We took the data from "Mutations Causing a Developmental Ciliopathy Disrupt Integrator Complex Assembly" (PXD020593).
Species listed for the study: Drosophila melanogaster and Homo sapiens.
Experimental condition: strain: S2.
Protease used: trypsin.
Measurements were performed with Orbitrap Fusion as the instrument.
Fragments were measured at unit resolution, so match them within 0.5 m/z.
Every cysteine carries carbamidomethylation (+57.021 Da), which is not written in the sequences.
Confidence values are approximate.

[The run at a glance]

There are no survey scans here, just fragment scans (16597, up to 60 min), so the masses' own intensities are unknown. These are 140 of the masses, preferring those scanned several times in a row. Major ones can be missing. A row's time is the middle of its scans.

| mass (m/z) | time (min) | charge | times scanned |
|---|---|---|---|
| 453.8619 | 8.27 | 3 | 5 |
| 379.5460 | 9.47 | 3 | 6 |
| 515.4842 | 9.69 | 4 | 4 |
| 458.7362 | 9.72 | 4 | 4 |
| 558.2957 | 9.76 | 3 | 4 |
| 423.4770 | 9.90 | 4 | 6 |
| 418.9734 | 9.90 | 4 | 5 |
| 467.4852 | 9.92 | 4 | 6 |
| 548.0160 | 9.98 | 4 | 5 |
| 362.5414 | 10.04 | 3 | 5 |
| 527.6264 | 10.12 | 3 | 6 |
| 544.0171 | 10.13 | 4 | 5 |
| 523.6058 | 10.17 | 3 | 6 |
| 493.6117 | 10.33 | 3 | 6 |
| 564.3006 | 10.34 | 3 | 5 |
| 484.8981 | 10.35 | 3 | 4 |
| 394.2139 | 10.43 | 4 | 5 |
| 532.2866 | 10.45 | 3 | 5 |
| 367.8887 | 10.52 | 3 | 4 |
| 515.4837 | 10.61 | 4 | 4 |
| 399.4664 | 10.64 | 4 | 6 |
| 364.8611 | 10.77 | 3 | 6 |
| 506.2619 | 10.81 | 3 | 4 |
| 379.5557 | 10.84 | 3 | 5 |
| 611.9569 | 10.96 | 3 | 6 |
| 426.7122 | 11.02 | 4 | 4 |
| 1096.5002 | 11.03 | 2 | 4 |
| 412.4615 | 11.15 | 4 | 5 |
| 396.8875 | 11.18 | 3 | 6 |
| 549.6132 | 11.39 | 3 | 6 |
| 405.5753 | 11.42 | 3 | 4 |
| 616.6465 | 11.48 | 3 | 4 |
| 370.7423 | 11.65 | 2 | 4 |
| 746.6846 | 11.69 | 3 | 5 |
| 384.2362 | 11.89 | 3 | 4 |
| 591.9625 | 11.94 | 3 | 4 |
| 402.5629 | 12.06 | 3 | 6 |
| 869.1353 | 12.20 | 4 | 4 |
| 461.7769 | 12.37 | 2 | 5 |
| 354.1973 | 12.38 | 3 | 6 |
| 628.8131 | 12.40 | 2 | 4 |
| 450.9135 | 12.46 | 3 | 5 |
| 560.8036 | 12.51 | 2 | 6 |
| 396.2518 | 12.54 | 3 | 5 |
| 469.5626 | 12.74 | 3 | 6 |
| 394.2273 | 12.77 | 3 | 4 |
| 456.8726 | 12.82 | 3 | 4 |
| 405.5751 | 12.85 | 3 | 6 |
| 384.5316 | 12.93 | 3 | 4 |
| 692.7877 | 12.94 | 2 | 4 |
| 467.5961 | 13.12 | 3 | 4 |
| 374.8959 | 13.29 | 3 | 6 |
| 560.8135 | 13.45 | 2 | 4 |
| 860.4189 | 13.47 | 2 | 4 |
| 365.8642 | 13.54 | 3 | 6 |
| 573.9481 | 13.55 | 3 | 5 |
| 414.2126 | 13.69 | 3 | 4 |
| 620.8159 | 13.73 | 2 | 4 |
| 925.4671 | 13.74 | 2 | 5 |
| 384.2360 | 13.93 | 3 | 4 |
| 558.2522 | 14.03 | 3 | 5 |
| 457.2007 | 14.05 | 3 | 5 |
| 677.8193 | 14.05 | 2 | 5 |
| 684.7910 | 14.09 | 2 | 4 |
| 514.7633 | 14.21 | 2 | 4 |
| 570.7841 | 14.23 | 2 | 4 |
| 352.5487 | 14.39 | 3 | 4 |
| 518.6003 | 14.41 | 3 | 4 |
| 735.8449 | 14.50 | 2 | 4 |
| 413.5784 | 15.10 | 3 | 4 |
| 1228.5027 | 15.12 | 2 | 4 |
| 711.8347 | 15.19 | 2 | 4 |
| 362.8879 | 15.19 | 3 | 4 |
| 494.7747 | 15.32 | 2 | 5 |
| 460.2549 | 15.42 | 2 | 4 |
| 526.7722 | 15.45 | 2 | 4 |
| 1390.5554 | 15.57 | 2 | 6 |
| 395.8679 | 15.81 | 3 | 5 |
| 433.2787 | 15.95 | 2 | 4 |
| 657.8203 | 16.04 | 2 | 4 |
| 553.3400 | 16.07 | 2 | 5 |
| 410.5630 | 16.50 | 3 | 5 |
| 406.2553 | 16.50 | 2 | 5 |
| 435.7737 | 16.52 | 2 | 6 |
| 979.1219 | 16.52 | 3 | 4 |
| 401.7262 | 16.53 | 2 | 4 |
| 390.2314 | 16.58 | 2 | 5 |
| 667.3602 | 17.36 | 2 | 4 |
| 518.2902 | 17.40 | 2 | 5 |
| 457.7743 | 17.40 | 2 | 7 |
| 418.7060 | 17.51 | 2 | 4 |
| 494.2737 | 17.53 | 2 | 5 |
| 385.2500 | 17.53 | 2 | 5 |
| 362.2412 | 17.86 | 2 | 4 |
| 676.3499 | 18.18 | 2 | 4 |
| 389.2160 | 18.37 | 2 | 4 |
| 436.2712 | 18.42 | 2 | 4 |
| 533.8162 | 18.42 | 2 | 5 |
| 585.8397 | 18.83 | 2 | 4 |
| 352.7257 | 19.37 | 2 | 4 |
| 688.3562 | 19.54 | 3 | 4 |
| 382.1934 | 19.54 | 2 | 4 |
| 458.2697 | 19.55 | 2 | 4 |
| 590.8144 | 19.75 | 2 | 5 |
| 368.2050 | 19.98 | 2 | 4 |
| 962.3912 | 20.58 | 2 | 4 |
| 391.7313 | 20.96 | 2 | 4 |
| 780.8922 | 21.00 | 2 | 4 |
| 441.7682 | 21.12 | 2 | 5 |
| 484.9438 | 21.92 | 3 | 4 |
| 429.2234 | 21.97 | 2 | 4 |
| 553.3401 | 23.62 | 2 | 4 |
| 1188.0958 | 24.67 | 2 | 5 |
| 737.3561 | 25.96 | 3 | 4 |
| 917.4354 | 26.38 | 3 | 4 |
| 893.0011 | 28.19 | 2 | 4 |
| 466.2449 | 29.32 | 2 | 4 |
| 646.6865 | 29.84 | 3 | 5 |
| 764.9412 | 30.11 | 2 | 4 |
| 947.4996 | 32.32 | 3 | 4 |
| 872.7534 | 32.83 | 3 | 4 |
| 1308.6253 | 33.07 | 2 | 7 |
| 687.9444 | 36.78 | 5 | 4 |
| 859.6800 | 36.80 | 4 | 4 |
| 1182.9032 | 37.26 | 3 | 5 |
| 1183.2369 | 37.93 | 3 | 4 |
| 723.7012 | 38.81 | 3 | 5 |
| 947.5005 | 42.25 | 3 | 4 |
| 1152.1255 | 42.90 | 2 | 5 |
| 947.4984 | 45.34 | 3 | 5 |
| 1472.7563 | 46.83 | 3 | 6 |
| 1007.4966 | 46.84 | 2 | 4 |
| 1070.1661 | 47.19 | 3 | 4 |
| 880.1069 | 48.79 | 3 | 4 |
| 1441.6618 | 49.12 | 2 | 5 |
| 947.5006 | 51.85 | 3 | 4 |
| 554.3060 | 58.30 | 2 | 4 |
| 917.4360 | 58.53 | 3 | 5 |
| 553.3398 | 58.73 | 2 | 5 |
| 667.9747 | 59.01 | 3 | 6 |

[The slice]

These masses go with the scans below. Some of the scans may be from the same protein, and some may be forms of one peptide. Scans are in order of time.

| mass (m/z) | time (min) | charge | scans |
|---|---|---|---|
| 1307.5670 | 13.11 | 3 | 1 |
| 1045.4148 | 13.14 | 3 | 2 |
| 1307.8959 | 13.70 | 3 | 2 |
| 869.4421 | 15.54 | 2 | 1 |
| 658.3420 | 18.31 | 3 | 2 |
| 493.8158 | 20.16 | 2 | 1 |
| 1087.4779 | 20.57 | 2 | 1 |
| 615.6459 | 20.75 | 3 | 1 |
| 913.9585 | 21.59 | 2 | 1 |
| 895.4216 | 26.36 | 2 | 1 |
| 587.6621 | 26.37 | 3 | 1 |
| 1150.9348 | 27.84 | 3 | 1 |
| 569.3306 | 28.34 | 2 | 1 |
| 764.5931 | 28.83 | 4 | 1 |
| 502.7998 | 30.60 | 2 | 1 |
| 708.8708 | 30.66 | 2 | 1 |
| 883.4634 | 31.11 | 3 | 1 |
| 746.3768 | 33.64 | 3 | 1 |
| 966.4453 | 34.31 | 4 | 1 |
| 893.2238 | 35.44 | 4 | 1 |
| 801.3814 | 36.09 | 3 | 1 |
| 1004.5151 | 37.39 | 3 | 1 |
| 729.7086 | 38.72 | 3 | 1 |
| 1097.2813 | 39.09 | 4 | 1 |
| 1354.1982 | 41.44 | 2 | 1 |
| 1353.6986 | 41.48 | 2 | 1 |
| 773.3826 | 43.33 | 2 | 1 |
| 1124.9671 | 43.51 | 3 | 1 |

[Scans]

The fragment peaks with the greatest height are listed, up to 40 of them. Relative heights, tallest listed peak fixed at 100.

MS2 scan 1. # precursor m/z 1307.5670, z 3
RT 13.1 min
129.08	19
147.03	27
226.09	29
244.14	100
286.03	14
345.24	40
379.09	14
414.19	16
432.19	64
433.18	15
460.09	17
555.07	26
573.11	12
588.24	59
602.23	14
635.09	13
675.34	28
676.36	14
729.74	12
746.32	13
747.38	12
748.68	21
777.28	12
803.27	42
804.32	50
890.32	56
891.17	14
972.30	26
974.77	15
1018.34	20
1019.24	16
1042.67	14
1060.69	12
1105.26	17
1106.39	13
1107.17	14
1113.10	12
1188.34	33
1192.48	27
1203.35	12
Fragment matches: {"y2+": 244.14, "y4+": 432.19, "y6+": 588.24, "y10+": 890.32, "y9+": 803.27, "y3+": 345.24, "y2-H2O+": 226.09, "y7+": 675.34, "y1+": 147.03, "y13+": 1192.48, "b9+": 972.30, "y11+": 1018.34, "y1-H2O+": 129.08, "b5-H2O+": 460.09, "y4-H2O+": 414.19, "y11+ 13C": 1019.24, "y4+ 13C": 433.18, "y7+ 13C": 676.36, "b21++": 1042.67, "b22++": 1107.17, "b3-H2O+": 286.03, "y10+ 13C": 891.17, "b13++": 635.09, "y8+": 746.32, "b6-H2O+": 573.11}
Top hit: SSESSIDEHPAAGSSSPSQNQENNSNSSSQSGASGVSTPK
Match probability: 0.90
Alternatives: none found

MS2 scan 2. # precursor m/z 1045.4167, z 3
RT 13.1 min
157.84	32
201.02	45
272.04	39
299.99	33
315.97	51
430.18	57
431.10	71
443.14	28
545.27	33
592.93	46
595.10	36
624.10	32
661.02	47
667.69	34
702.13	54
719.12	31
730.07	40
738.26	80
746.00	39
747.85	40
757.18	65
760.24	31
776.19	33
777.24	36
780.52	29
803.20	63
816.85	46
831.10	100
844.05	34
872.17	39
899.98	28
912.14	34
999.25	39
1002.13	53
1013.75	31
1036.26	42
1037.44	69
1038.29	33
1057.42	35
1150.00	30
Fragment matches: {"y8+": 831.10, "b16++": 738.26, "b8+": 803.20, "y4+": 430.18, "b7+": 702.13, "b3+": 272.04, "b23-H2O++": 1057.42, "y5+": 545.27}
Top hit: AAEDEGETN[+0.9840]GASNGNGAAAEAENGNGNDDGEPK with an M+1 precursor
Match probability: 0.15
Alternatives: AAEDEGETNGASN[+0.9840]GNGAAAEAENGNGNDDGEPK with an M+1 precursor (confidence 0.15); AAEDEGETNGASNGNGAAAEAEN[+0.9840]GNGNDDGEPK with an M+1 precursor (confidence 0.15); AAEDEGETNGASNGN[+0.9840]GAAAEAENGNGNDDGEPK with an M+1 precursor (confidence 0.10); another sequence or form (confidence 0.45)

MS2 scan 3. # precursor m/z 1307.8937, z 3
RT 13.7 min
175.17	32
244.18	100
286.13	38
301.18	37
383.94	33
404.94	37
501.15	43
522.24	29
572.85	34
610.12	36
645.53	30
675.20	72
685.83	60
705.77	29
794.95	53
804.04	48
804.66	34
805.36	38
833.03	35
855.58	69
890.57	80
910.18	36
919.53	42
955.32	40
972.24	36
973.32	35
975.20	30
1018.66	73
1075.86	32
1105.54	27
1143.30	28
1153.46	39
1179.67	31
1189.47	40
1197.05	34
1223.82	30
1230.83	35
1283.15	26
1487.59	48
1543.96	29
Fragment matches: {"y2+": 244.18, "y10+": 890.57, "y11+": 1018.66, "y7+": 675.20, "y19++": 919.53, "b3-H2O+": 286.13, "b9+": 972.24, "y24++": 1197.05, "b2+": 175.17, "y32++": 1543.96, "y35-H2O+++ or y35-NH3+++": 1143.30, "y12+": 1105.54}
Top hit: SSESSIDEHPAAGSSSPSQN[+0.9840]QENNSNSSSQSGASGVSTPK
Match probability: 0.20
Alternatives: SSESSIDEHPAAGSSSPSQNQENN[+0.9840]SNSSSQSGASGVSTPK (confidence 0.20); SSESSIDEHPAAGSSSPSQNQENNSN[+0.9840]SSSQSGASGVSTPK (confidence 0.20); SSESSIDEHPAAGSSSPSQNQEN[+0.9840]NSNSSSQSGASGVSTPK (confidence 0.20); another sequence or form (confidence 0.20)
Positional isomers that this scan does not fully resolve.

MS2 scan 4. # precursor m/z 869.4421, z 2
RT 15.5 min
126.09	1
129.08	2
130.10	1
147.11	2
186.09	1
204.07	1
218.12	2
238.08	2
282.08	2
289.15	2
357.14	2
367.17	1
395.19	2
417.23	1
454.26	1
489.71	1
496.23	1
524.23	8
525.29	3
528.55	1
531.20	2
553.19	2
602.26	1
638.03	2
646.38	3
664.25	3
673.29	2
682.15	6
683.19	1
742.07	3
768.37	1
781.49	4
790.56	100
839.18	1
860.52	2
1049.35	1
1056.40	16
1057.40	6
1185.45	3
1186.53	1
Fragment matches: {"y16++": 790.56, "y11+": 1056.40, "y11+ 13C": 1057.40, "b7+": 682.15, "y16-H2O++": 781.49, "y15++": 742.07, "b7-H2O+": 664.25, "y12+": 1185.45, "b6+": 553.19, "y1+": 147.11, "y12+ 13C": 1186.53, "b7+ 13C": 683.19}
Top hit: GTPPSLEPTNAAANQAAK
Match probability: 0.99
Alternatives: none found

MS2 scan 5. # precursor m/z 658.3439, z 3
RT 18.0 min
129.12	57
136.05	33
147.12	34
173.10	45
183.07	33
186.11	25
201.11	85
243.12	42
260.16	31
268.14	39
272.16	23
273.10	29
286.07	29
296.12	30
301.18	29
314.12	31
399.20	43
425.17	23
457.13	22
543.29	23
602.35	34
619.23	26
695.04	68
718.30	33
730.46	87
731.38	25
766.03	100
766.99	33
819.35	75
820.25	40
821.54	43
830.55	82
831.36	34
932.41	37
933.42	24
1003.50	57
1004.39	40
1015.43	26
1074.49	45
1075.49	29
Fragment matches: {"y15++": 766.03, "y14++": 730.46, "b2+": 201.11, "y16++": 830.55, "y7+": 819.35, "y13++": 695.04, "y9+": 1003.50, "a2+": 173.10, "y10+": 1074.49, "y9+ 13C": 1004.39, "y7+ 13C": 820.25, "y8+": 932.41, "y11++": 602.35, "y1+": 147.12, "y6+": 718.30, "b3+": 314.12, "b3-H2O+": 296.12, "a3+": 286.07, "y10+ 13C": 1075.49, "y5+": 619.23, "y8+ 13C": 933.42, "b4-H2O+": 425.17}
Top hit: EAIEAAGQEAAITVQSEKK
Match probability: 0.99
Alternatives: none found

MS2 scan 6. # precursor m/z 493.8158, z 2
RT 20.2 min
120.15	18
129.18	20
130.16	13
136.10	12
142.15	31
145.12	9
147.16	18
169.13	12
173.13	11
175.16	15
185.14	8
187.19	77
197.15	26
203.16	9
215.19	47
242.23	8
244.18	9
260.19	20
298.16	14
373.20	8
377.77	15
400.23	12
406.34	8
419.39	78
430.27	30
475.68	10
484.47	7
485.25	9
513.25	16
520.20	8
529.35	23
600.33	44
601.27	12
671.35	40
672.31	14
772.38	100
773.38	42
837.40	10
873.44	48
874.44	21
Fragment matches: {"y8+": 772.38, "a2+": 187.19, "y9+": 873.44, "b2+": 215.19, "y6+": 600.33, "y8+ 13C": 773.38, "y7+": 671.35, "y4+": 430.27, "b2-H2O+": 197.15, "y5+": 529.35, "y9+ 13C": 874.44, "y2+": 260.19, "y1-H2O+": 129.18, "y1+": 147.16, "y7+ 13C": 672.31, "b3-H2O+": 298.16, "y6+ 13C": 601.27, "y3+": 373.20, "y2-H2O+": 242.23}
Top hit: ITTAAVGILK
Match probability: 0.99
Alternatives: none found

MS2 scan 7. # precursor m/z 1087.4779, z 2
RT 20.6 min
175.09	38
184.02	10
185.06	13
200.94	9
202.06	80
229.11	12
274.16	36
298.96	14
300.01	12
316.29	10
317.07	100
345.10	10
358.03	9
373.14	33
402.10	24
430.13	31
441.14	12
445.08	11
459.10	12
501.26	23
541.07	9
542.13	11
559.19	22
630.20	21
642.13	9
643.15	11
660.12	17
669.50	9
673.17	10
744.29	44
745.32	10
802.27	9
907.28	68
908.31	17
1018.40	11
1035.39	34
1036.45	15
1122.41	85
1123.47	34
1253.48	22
Fragment matches: {"b3+": 317.07, "y9+": 1122.41, "b2+": 202.06, "y7+": 907.28, "y6+": 744.29, "y1+": 175.09, "y2+": 274.16, "y9+ 13C": 1123.47, "y8+": 1035.39, "y3+": 373.14, "b4+": 430.13, "a4+": 402.10, "y4+": 501.26, "b5+": 559.19, "y10+": 1253.48, "y5+": 630.20, "b6+": 660.12, "y7+ 13C": 908.31, "y8+ 13C": 1036.45, "b3-H2O+": 298.96, "b2-NH3+": 185.06, "b5-NH3+": 542.13, "b6-NH3+": 643.15, "y8-NH3+": 1018.40, "y6+ 13C": 745.32, "b2-H2O+": 184.02, "b6-H2O+": 642.13, "b5-H2O+": 541.07, "b7-H2O+": 802.27}
Top hit: NSDIETCTMSQYNEQVVR
Match probability: 0.99
Alternatives: none found

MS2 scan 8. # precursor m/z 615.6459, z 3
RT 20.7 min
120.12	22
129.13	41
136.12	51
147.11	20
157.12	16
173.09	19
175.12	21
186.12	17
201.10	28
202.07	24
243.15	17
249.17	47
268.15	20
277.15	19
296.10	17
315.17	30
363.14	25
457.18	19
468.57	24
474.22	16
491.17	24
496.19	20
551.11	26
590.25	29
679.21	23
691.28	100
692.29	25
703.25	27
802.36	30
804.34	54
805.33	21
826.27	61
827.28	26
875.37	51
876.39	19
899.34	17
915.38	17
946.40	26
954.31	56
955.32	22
Compared with scan 5, this peptide measures about 128.09 Da lighter. The peaks in common include scan 5's b2+ and y1+. Moved by the same mass: scan 5's y5+ to 491.17 (y4+ here), y6+ to 590.25 (y5+ here), y7+ to 691.28 (y6+ here), y8+ to 804.34 (y7+ here), y9+ to 875.37 (y8+ here).
Fragment matches: {"y6+": 691.28, "y7+": 804.34, "y8+": 875.37, "y5+": 590.25, "b2+": 201.10, "y9+": 946.40, "y3+": 363.14, "y6+ 13C": 692.29, "y4+": 491.17, "y7+ 13C": 805.33, "y1+": 147.11, "b5-H2O+": 496.19, "y8+ 13C": 876.39, "b3-H2O+": 296.10, "b9+": 899.34, "y9++ or y4-NH3+": 474.22}
Top hit: EAIEAAGQEAAITVQSEK
Match probability: 0.99
Alternatives: none found

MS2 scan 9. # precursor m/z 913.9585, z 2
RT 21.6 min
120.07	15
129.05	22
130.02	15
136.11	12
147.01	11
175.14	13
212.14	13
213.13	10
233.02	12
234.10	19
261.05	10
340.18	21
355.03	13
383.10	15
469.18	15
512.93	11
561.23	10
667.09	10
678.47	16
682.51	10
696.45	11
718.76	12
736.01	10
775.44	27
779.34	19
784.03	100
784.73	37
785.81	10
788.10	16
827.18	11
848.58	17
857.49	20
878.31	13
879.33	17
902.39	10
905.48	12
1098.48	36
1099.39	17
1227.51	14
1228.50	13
Fragment matches: {"y14++": 784.03, "y10+": 1098.48, "b3-H2O+": 340.18, "y15++": 857.49, "y7+": 779.34, "y10+ 13C": 1099.39, "y12++": 678.47, "imm(F)": 120.07, "y11+": 1227.51, "y8+": 878.31, "y11+ 13C": 1228.50, "y1+": 175.14, "imm(Y)": 136.11, "a2+": 233.02, "b2+": 261.05, "y5+": 561.23}
Top hit: LFPNKEGYVMSSIEGR
Match probability: 0.99
Alternatives: none found

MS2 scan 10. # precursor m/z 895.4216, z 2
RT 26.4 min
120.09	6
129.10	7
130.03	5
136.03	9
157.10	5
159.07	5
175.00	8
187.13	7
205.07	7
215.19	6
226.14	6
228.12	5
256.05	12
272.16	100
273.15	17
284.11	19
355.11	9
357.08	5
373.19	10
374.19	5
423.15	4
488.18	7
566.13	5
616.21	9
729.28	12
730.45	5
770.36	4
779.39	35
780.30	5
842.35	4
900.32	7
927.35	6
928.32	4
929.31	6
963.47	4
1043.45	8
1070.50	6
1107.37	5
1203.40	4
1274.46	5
Fragment matches: {"y2+": 272.16, "y13++": 779.39, "y6+": 729.28, "y5+": 616.21, "y1+": 175.00, "a2+": 205.07, "y8+": 929.31, "imm(W)": 159.07, "y1-H2O+": 157.10, "y6+ 13C": 730.45, "y10+": 1203.40, "y7+": 842.35, "y13-H2O++": 770.36}
Top hit: TMPWACNSILQTDPR
Match probability: 0.99
Alternatives: none found

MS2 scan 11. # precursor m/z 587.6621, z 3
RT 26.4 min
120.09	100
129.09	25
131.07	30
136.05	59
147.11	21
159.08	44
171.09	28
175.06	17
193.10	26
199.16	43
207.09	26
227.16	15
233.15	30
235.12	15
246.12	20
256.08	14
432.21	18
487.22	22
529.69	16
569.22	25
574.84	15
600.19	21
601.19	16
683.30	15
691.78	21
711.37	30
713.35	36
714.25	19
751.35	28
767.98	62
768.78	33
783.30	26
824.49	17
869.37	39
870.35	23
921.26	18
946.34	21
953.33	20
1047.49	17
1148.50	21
Fragment matches: {"imm(F)": 120.09, "y13++": 767.98, "a2+": 199.16, "y5+": 711.37, "y14++": 824.49, "y1+": 175.06, "b2+": 227.16, "y11++": 683.30}
Top hit: LLLGERPSPSFFIER
Match probability: 0.50
Alternatives: another sequence or form (confidence 0.50)

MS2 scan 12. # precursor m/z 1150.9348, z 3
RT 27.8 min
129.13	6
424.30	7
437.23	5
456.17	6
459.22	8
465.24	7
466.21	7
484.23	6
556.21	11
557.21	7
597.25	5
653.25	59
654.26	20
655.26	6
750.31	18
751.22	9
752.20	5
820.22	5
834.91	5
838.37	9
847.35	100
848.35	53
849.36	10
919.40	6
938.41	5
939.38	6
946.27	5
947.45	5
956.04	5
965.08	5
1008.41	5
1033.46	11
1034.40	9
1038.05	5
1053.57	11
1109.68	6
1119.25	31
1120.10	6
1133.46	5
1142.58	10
Fragment matches: {"y8+": 847.35, "y6+": 653.25, "y8+ 13C": 848.35, "y6+ 13C": 654.26, "y7+": 750.31, "y5+": 556.21, "y10+": 1033.46, "y10+ 13C": 1034.40, "y7+ 13C": 751.22, "b9+": 838.37, "y4+": 459.22, "y8++": 424.30, "a5+": 456.17, "b21++": 1109.68, "b5+": 484.23, "b6+": 597.25}
Top hit: GLGQQIAAVKPEPEWLQGDEATVSVPPPPPQSK
Match probability: 0.90
Alternatives: none found

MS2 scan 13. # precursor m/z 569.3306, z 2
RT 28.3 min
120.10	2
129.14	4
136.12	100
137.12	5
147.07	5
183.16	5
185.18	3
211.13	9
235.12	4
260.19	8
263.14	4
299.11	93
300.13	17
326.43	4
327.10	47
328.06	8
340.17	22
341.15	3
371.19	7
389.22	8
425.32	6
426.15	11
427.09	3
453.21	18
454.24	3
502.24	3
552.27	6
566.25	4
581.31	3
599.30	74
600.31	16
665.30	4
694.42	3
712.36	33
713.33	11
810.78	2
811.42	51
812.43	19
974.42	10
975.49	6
Fragment matches: {"a2+": 299.11, "y5+": 599.30, "y7+": 811.42, "b2+": 327.10, "y6+": 712.36, "y7+ 13C": 812.43, "y5+ 13C": 600.31, "b3+": 426.15, "y6+ 13C": 713.33, "y8+": 974.42, "y3+": 389.22, "y2+": 260.19, "y3-H2O+": 371.19, "y8+ 13C": 975.49, "y1+": 147.07, "y1-H2O+": 129.14, "y5-H2O+": 581.31, "y6-H2O+": 694.42, "y4+": 502.24, "b3+ 13C": 427.09}
Top hit: YYVLPLELK
Match probability: 0.99
Alternatives: none found

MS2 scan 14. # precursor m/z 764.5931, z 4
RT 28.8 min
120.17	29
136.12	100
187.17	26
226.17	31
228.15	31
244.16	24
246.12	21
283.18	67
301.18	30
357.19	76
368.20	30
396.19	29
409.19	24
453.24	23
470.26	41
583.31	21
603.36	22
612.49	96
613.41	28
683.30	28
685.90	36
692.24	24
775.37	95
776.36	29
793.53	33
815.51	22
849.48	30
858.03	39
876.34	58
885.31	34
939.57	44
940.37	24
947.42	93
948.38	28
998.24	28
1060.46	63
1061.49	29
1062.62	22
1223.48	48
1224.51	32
Fragment matches: {"imm(Y)": 136.12, "y10++": 612.49, "y10+": 1223.48, "y15++": 939.57, "y14++": 858.03, "y11++": 685.90, "y7+": 885.31, "y13++": 793.53, "y10+ 13C": 1224.51, "b3+": 301.18, "b4-H2O+": 396.19, "imm(F)": 120.17, "y8+": 998.24, "y5+": 683.30, "b2+": 187.17, "b6+": 692.24, "y2-H2O+": 244.16, "y3+": 409.19}
Top hit: EGNLYDIQNMYENTFPQISDHHFDK
Match probability: 0.99
Alternatives: none found

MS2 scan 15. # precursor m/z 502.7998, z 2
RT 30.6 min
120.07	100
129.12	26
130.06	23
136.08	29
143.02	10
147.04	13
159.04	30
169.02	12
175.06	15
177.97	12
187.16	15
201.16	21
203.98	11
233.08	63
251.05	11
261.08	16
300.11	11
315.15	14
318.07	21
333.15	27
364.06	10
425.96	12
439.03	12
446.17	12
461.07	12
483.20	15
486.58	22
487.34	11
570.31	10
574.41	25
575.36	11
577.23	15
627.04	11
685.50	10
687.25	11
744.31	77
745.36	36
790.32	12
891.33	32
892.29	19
Fragment matches: {"imm(F)": 120.07, "y6+": 744.31, "a2+": 233.08, "y6+ 13C": 745.36, "y7+": 891.33, "imm(W)": 159.04, "y2+": 333.15, "y1-H2O+": 129.12, "y4+": 574.41, "b3+": 318.07, "y7+ 13C": 892.29, "b2+": 261.08, "y2-H2O+": 315.15, "y1+": 147.04, "y7++": 446.17, "y3+": 461.07, "y5+": 687.25, "b3-H2O+": 300.11, "y4+ 13C": 575.36}
Top hit: LFGLLQWK
Match probability: 0.99
Alternatives: none found

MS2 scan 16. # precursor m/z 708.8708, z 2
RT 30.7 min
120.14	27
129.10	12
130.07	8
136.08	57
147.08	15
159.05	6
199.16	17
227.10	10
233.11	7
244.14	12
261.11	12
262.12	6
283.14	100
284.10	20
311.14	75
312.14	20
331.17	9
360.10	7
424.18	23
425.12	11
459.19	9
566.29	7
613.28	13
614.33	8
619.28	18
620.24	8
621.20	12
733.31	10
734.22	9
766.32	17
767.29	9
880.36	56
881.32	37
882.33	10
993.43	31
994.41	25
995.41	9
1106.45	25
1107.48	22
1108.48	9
Fragment matches: {"a2+": 283.14, "b2+": 311.14, "y7+": 880.36, "y7+ 13C": 881.32, "y8+": 993.43, "imm(F)": 120.14, "y8+ 13C": 994.41, "y9+": 1106.45, "b3+": 424.18, "y9+ 13C": 1107.48, "y5+": 619.28, "y6+": 766.32, "y1+": 147.08, "y1-H2O+": 129.10, "y3+": 331.17, "y4+": 459.19, "y6+ 13C": 767.29, "y5+ 13C": 620.24}
Top hit: YFLINFCQAIK
Match probability: 0.99
Alternatives: none found

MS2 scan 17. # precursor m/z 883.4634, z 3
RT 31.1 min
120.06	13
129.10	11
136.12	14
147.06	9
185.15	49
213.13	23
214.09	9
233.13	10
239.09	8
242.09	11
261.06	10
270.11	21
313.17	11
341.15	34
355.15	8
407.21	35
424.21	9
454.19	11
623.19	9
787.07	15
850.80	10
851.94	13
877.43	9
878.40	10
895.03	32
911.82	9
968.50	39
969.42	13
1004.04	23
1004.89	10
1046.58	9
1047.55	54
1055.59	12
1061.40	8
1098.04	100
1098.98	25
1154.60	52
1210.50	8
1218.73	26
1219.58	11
Fragment matches: {"y19++": 1098.04, "y18++": 1047.55, "y20++": 1154.60, "a2+": 185.15, "y16++": 968.50, "y3+": 407.21, "b4+": 341.15, "y15++": 895.03, "y22++": 1218.73, "b2+": 213.13, "y17++": 1004.04, "b3+": 270.11, "y13++": 787.07, "imm(Y)": 136.12, "imm(F)": 120.06, "a3+": 242.09, "a4+": 313.17, "b5+": 454.19, "y1-H2O+": 129.10, "y5+": 623.19, "precursor-H2O+++": 877.43, "y1+": 147.06}
Top hit: LVGAITSAFSEIRPPNWSVSEPYK
Match probability: 0.99
Alternatives: none found

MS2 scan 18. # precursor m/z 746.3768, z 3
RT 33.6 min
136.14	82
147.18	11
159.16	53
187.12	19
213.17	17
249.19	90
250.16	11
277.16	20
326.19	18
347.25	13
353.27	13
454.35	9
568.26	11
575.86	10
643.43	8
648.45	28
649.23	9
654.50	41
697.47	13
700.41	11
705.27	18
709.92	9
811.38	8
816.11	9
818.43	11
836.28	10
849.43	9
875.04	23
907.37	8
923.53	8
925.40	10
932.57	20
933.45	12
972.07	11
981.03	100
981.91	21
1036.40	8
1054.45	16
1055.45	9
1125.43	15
Fragment matches: {"y17++": 981.03, "a2+": 249.19, "imm(Y)": 136.14, "y17+++": 654.50, "y6+": 648.45, "y15++": 875.04, "y16++": 932.57, "b2+": 277.16, "y9+": 1054.45, "y10+": 1125.43, "y3+": 347.25, "y12++ or b6-H2O+": 697.47, "y1+": 147.18, "y17-H2O++": 972.07, "y14++": 818.43, "y8+": 925.40, "y9+ 13C": 1055.45, "y7+": 811.38, "y16-H2O++": 923.53, "y9-H2O+": 1036.40}
Top hit: YLPDLLEHMAENYSTLTVK
Match probability: 0.99
Alternatives: none found

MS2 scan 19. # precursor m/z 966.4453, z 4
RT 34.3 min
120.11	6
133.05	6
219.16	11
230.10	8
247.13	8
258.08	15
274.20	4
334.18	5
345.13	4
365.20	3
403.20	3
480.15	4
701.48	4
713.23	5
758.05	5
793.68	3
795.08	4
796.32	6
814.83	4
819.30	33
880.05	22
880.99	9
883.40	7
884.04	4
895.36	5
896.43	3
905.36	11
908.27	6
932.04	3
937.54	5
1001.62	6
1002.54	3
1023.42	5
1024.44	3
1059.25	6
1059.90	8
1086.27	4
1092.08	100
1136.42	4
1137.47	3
Fragment matches: {"y14++": 880.05, "a2+": 219.16, "b2+": 247.13, "y6+": 796.32, "y16++": 1001.62, "y8+": 1023.42, "y7+": 895.36, "b3+": 334.18, "y2+": 274.20, "y9+": 1136.42, "y3+": 403.20, "y7+ 13C": 896.43, "y8+ 13C": 1024.44, "y9+ 13C": 1137.47}
Top hit: FVSPCPPAVDAPMDDYVKDPMEHQLQVFMDEVR
Match probability: 0.99
Alternatives: none found

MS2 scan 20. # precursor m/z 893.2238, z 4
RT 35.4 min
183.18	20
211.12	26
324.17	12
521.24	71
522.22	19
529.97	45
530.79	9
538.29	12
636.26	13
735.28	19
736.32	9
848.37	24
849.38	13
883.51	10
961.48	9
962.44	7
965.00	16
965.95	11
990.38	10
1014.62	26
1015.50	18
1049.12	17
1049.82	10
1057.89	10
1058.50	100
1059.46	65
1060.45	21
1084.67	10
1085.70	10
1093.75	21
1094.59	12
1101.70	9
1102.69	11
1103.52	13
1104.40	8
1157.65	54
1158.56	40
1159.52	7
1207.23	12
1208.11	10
Fragment matches: {"y9+": 1058.50, "y4+": 521.24, "y9+ 13C": 1059.46, "y10+ or b20++": 1157.65, "y9++": 529.97, "b17++": 1014.62, "y7+": 848.37, "b19++": 1093.75, "y4+ 13C": 522.22, "y6+": 735.28, "b18-H2O++": 1049.12, "b16++": 965.00, "y7+ 13C": 849.38, "b9+": 1103.52, "y5+": 636.26, "b21++": 1207.23, "b19-H2O++": 1084.67, "b8+": 990.38, "b15++": 883.51, "b18++": 1057.89, "y6+ 13C": 736.32, "y8+": 961.48, "b9+ 13C": 1104.40}
Top hit: LKENNIMFLPDIAHEYVSAQVVPLIVDPNYK
Match probability: 0.99
Alternatives: none found

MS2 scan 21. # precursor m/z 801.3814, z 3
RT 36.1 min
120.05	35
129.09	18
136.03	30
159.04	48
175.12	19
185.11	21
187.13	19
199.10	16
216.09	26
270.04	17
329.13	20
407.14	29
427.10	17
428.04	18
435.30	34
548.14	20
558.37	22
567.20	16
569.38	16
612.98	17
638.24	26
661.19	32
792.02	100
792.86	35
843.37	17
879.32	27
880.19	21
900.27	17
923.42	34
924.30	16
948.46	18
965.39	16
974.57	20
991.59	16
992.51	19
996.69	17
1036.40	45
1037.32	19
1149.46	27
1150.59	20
Fragment matches: no ion series assigned
Top hit: none found

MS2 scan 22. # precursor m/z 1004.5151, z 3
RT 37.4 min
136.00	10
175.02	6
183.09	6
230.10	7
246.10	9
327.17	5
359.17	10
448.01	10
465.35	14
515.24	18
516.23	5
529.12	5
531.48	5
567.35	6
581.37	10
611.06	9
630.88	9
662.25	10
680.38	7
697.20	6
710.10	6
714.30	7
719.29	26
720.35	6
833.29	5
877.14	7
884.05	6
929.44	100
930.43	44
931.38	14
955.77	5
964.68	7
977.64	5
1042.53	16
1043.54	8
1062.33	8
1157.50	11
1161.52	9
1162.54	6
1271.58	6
Fragment matches: {"y9+": 929.44, "y9+ 13C": 930.43, "y7+": 719.29, "y5+": 515.24, "y10+": 1042.53, "y9++": 465.35, "y11+": 1157.50, "y3+": 359.17, "b11++": 581.37, "y6+": 662.25, "imm(Y)": 136.00, "y2+": 246.10, "b12++": 630.88, "b11+": 1161.52, "y10+ 13C": 1043.54, "b10+": 1062.33, "b7+": 714.30, "b13++": 680.38, "b7-NH3+": 697.20, "y12+": 1271.58, "y7+ 13C": 720.35, "b11+ 13C": 1162.54, "y1+": 175.02, "y5+ 13C": 516.23, "b5+": 529.12}
Top hit: ITENAGQYQGVVVYSMNDLPLGFGVLAR
Match probability: 0.99
Alternatives: none found

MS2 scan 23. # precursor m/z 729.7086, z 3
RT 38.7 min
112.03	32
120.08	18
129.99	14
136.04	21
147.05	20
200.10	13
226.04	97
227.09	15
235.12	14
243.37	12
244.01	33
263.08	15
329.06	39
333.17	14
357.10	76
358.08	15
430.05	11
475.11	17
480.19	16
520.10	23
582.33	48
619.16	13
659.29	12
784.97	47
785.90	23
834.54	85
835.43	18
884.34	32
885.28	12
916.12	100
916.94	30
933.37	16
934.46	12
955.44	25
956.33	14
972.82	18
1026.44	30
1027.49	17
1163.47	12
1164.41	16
Fragment matches: {"y16++": 916.12, "b2-H2O+": 226.04, "y15++": 834.54, "b3+": 357.10, "y11++": 582.33, "y14++": 784.97, "a3+": 329.06, "b2+": 244.01, "y8+": 884.34, "y10+": 1026.44, "y9+": 955.44, "b4+": 520.10, "imm(Y)": 136.04, "y1+": 147.05, "y17++": 972.82, "imm(F)": 120.08, "y10+ 13C": 1027.49, "y4+": 480.19, "b3+ 13C": 358.08, "y3+": 333.17, "y9+ 13C": 956.33, "b1+": 129.99, "b5+": 619.16, "y11+": 1163.47, "y8+ 13C": 885.28}
Top hit: [+42.0106]-SNLYVLYEHAAGFSLFSVK
Match probability: 0.99
Alternatives: none found

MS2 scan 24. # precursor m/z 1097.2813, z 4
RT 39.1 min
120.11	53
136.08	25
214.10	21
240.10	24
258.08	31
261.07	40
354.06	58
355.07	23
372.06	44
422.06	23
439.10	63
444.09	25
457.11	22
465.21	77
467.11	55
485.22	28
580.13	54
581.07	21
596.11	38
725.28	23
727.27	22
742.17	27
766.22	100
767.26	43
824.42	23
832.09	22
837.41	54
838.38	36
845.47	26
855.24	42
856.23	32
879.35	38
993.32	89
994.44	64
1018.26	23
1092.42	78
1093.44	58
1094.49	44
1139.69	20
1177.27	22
Fragment matches: {"y6+": 766.22, "y8+": 993.32, "y9+": 1092.42, "y4+": 465.21, "y8+ 13C": 994.44, "y9+ 13C": 1093.44, "b3-H2O+": 354.06, "b4-H2O+": 467.11, "y5+": 580.13, "b7-H2O+": 837.41, "imm(F)": 120.11, "b3+": 372.06, "y6+ 13C": 767.26, "b7+": 855.24, "y2+": 261.07, "b5-H2O+": 596.11, "y7+": 879.35, "b7-H2O+ 13C": 838.38, "b2+": 258.08, "b4+": 485.22, "b6+": 742.17, "imm(Y)": 136.08, "b2-H2O+": 240.10, "b6-NH3+": 725.28, "b8+": 1018.26, "a4+": 457.11, "y5+ 13C": 581.07}
Top hit: EQNIEQIYPVNALSFHNVYQTFATGGSDGIVNIWDGFNK
Match probability: 0.90
Alternatives: none found

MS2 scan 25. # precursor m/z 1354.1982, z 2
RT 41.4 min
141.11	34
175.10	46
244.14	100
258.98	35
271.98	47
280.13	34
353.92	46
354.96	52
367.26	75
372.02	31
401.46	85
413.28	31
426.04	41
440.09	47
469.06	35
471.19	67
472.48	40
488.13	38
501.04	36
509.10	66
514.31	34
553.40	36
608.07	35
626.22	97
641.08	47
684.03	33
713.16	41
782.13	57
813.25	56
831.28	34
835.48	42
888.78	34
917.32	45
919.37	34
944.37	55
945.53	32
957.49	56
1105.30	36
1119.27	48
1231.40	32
Fragment matches: {"y3+": 401.46, "b4+": 471.19, "y1+": 175.10, "y7+": 917.32, "b6+": 713.16, "y4+": 514.31, "y10+": 1231.40}
Top hit: ILDELEEEVYEINAEQQFLLLR with an M+1 precursor
Match probability: 0.85
Alternatives: another sequence or form (confidence 0.15)

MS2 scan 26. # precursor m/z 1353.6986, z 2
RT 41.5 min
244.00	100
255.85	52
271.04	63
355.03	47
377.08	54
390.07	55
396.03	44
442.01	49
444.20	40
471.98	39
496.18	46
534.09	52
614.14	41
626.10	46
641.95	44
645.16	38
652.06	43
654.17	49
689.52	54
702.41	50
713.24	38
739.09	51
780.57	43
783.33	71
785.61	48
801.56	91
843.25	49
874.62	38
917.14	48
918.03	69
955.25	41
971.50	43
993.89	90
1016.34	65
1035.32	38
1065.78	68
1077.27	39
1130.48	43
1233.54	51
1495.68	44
Fragment matches: {"b10+": 1233.54, "b8+": 971.50, "b6+": 713.24}
Top hit: ILDELEEEVYEINAEQQFLLLR
Match probability: 0.45
Alternatives: another sequence or form (confidence 0.55)

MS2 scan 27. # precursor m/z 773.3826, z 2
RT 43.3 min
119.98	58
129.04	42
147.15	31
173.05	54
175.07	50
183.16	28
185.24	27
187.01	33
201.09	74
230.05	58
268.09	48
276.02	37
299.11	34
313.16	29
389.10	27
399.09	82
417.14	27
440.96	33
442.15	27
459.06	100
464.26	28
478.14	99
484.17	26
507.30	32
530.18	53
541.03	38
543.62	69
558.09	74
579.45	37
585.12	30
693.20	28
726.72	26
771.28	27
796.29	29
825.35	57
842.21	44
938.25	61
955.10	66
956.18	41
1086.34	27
Fragment matches: {"b4+": 459.06, "b5+": 558.09, "b2+": 230.05, "y2+": 175.07, "b8+": 842.21, "b5-NH3+": 541.03, "y3+": 276.02, "b4-H2O+": 440.96, "y4+": 389.10, "b10+": 1086.34, "b7+": 771.28}
Top hit: NDNDVVNAIMALTVG
Match probability: 0.99
Alternatives: none found

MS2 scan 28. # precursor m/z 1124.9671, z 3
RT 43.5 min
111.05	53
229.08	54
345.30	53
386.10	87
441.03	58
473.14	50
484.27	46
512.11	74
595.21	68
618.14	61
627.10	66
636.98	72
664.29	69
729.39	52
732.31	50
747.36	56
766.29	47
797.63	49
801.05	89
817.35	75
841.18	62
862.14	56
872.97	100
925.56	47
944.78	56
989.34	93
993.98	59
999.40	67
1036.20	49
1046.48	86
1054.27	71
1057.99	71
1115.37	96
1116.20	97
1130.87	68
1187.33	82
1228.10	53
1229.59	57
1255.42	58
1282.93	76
Fragment matches: no ion series assigned
Top hit: unassigned

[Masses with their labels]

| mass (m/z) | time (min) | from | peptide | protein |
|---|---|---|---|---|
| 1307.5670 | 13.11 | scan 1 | SSESSIDEHPAAGSSSPSQNQENNSNSSSQSGASGVSTPK | Uncharacterized protein, isoform B (B7YZX6) |
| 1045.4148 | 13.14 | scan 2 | AAEDEGETN[+0.9840]GASNGNGAAAEAENGNGNDDGEPK with an M+1 precursor (only a guess) | Nop56, if the peptide is right |
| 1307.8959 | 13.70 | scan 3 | SSESSIDEHPAAGSSSPSQN[+0.9840]QENNSNSSSQSGASGVSTPK (only a guess) | Uncharacterized protein, isoform B (B7YZX6), if the peptide is right |
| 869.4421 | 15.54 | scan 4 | GTPPSLEPTNAAANQAAK | Lint-1 |
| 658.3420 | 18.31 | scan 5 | EAIEAAGQEAAITVQSEKK | Nop56 |
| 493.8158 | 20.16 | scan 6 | ITTAAVGILK | Uncharacterized protein, isoform B (B7YZX6) |
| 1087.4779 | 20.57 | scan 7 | NSDIETCTMSQYNEQVVR | Uncharacterized protein, isoform B (B7YZX6) |
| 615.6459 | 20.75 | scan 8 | EAIEAAGQEAAITVQSEK | Nop56 |
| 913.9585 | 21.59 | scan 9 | LFPNKEGYVMSSIEGR | a variant or close relative of Bub3 |
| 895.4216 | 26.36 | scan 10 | TMPWACNSILQTDPR | Uncharacterized protein, isoform B (B7YZX6) |
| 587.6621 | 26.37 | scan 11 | LLLGERPSPSFFIER (uncertain) | RhoGAP19D, if the peptide is right |
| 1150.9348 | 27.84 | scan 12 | GLGQQIAAVKPEPEWLQGDEATVSVPPPPPQSK | Lint-1 |
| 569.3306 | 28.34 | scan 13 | YYVLPLELK | Lint-1 |
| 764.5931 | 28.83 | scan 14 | EGNLYDIQNMYENTFPQISDHHFDK | eIF3l |
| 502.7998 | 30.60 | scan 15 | LFGLLQWK | RhoGAP19D |
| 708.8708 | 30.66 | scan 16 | YFLINFCQAIK | eIF3l |
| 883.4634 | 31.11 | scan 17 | LVGAITSAFSEIRPPNWSVSEPYK | MED23 |
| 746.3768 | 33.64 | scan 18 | YLPDLLEHMAENYSTLTVK | Uncharacterized protein, isoform B (B7YZX6) |
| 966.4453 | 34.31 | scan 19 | FVSPCPPAVDAPMDDYVKDPMEHQLQVFMDEVR | eIF3l |
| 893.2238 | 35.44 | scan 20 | LKENNIMFLPDIAHEYVSAQVVPLIVDPNYK | Lint-1 |
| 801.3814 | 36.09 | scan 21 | unknown | - |
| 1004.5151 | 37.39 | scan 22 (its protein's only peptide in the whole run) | ITENAGQYQGVVVYSMNDLPLGFGVLAR | 60S ribosome subunit biogenesis protein NIP7 homolog (Q9VC28) (rests on one peptide) |
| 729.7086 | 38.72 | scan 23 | [+42.0106]-SNLYVLYEHAAGFSLFSVK | Nop56 |
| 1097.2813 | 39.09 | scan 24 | EQNIEQIYPVNALSFHNVYQTFATGGSDGIVNIWDGFNK | Bub3 |
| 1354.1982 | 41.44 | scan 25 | ILDELEEEVYEINAEQQFLLLR with an M+1 precursor | Lint-1 |
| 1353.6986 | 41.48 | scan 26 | ILDELEEEVYEINAEQQFLLLR (only a guess) | Lint-1, if the peptide is right |
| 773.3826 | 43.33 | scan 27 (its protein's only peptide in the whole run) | NDNDVVNAIMALTVG | gNacalpha (rests on one peptide) |
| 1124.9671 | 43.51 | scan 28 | unknown | - |

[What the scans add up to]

- Scans 1, 6, 7, 10 and 18: 5 peptides of Uncharacterized protein, isoform B (Dmel\CG10600, B7YZX6). These scans cover residues 600-618, 625-642, 687-701, 774-783 and 950-989 of its 1406 residues. Scan 3 may belong here too.
- Scans 4, 12, 13, 20 and 25: 5 peptides of GM06687p (Lint-1, Q95S76). These scans cover residues 20-28, 66-87, 99-129, 181-213 and 318-335 of its 602 residues. Scan 26 may belong here too.
- Scans 5, 8 and 23: 3 peptides of Nucleolar protein 56 (Nop56, Q8IGT5). These scans cover residues 2-20 and 424-442 of its 496 residues. Scan 2 may belong here too.
- Scans 9 and 24: 2 peptides of Mitotic checkpoint control protein (Bub3, O76523) or of its close relatives.
- Scans 14, 16 and 19: 3 peptides of Eukaryotic translation initiation factor 3 subunit L (eIF3l, Q9VTU4). These scans cover residues 44-79 and 392-424 of its 539 residues.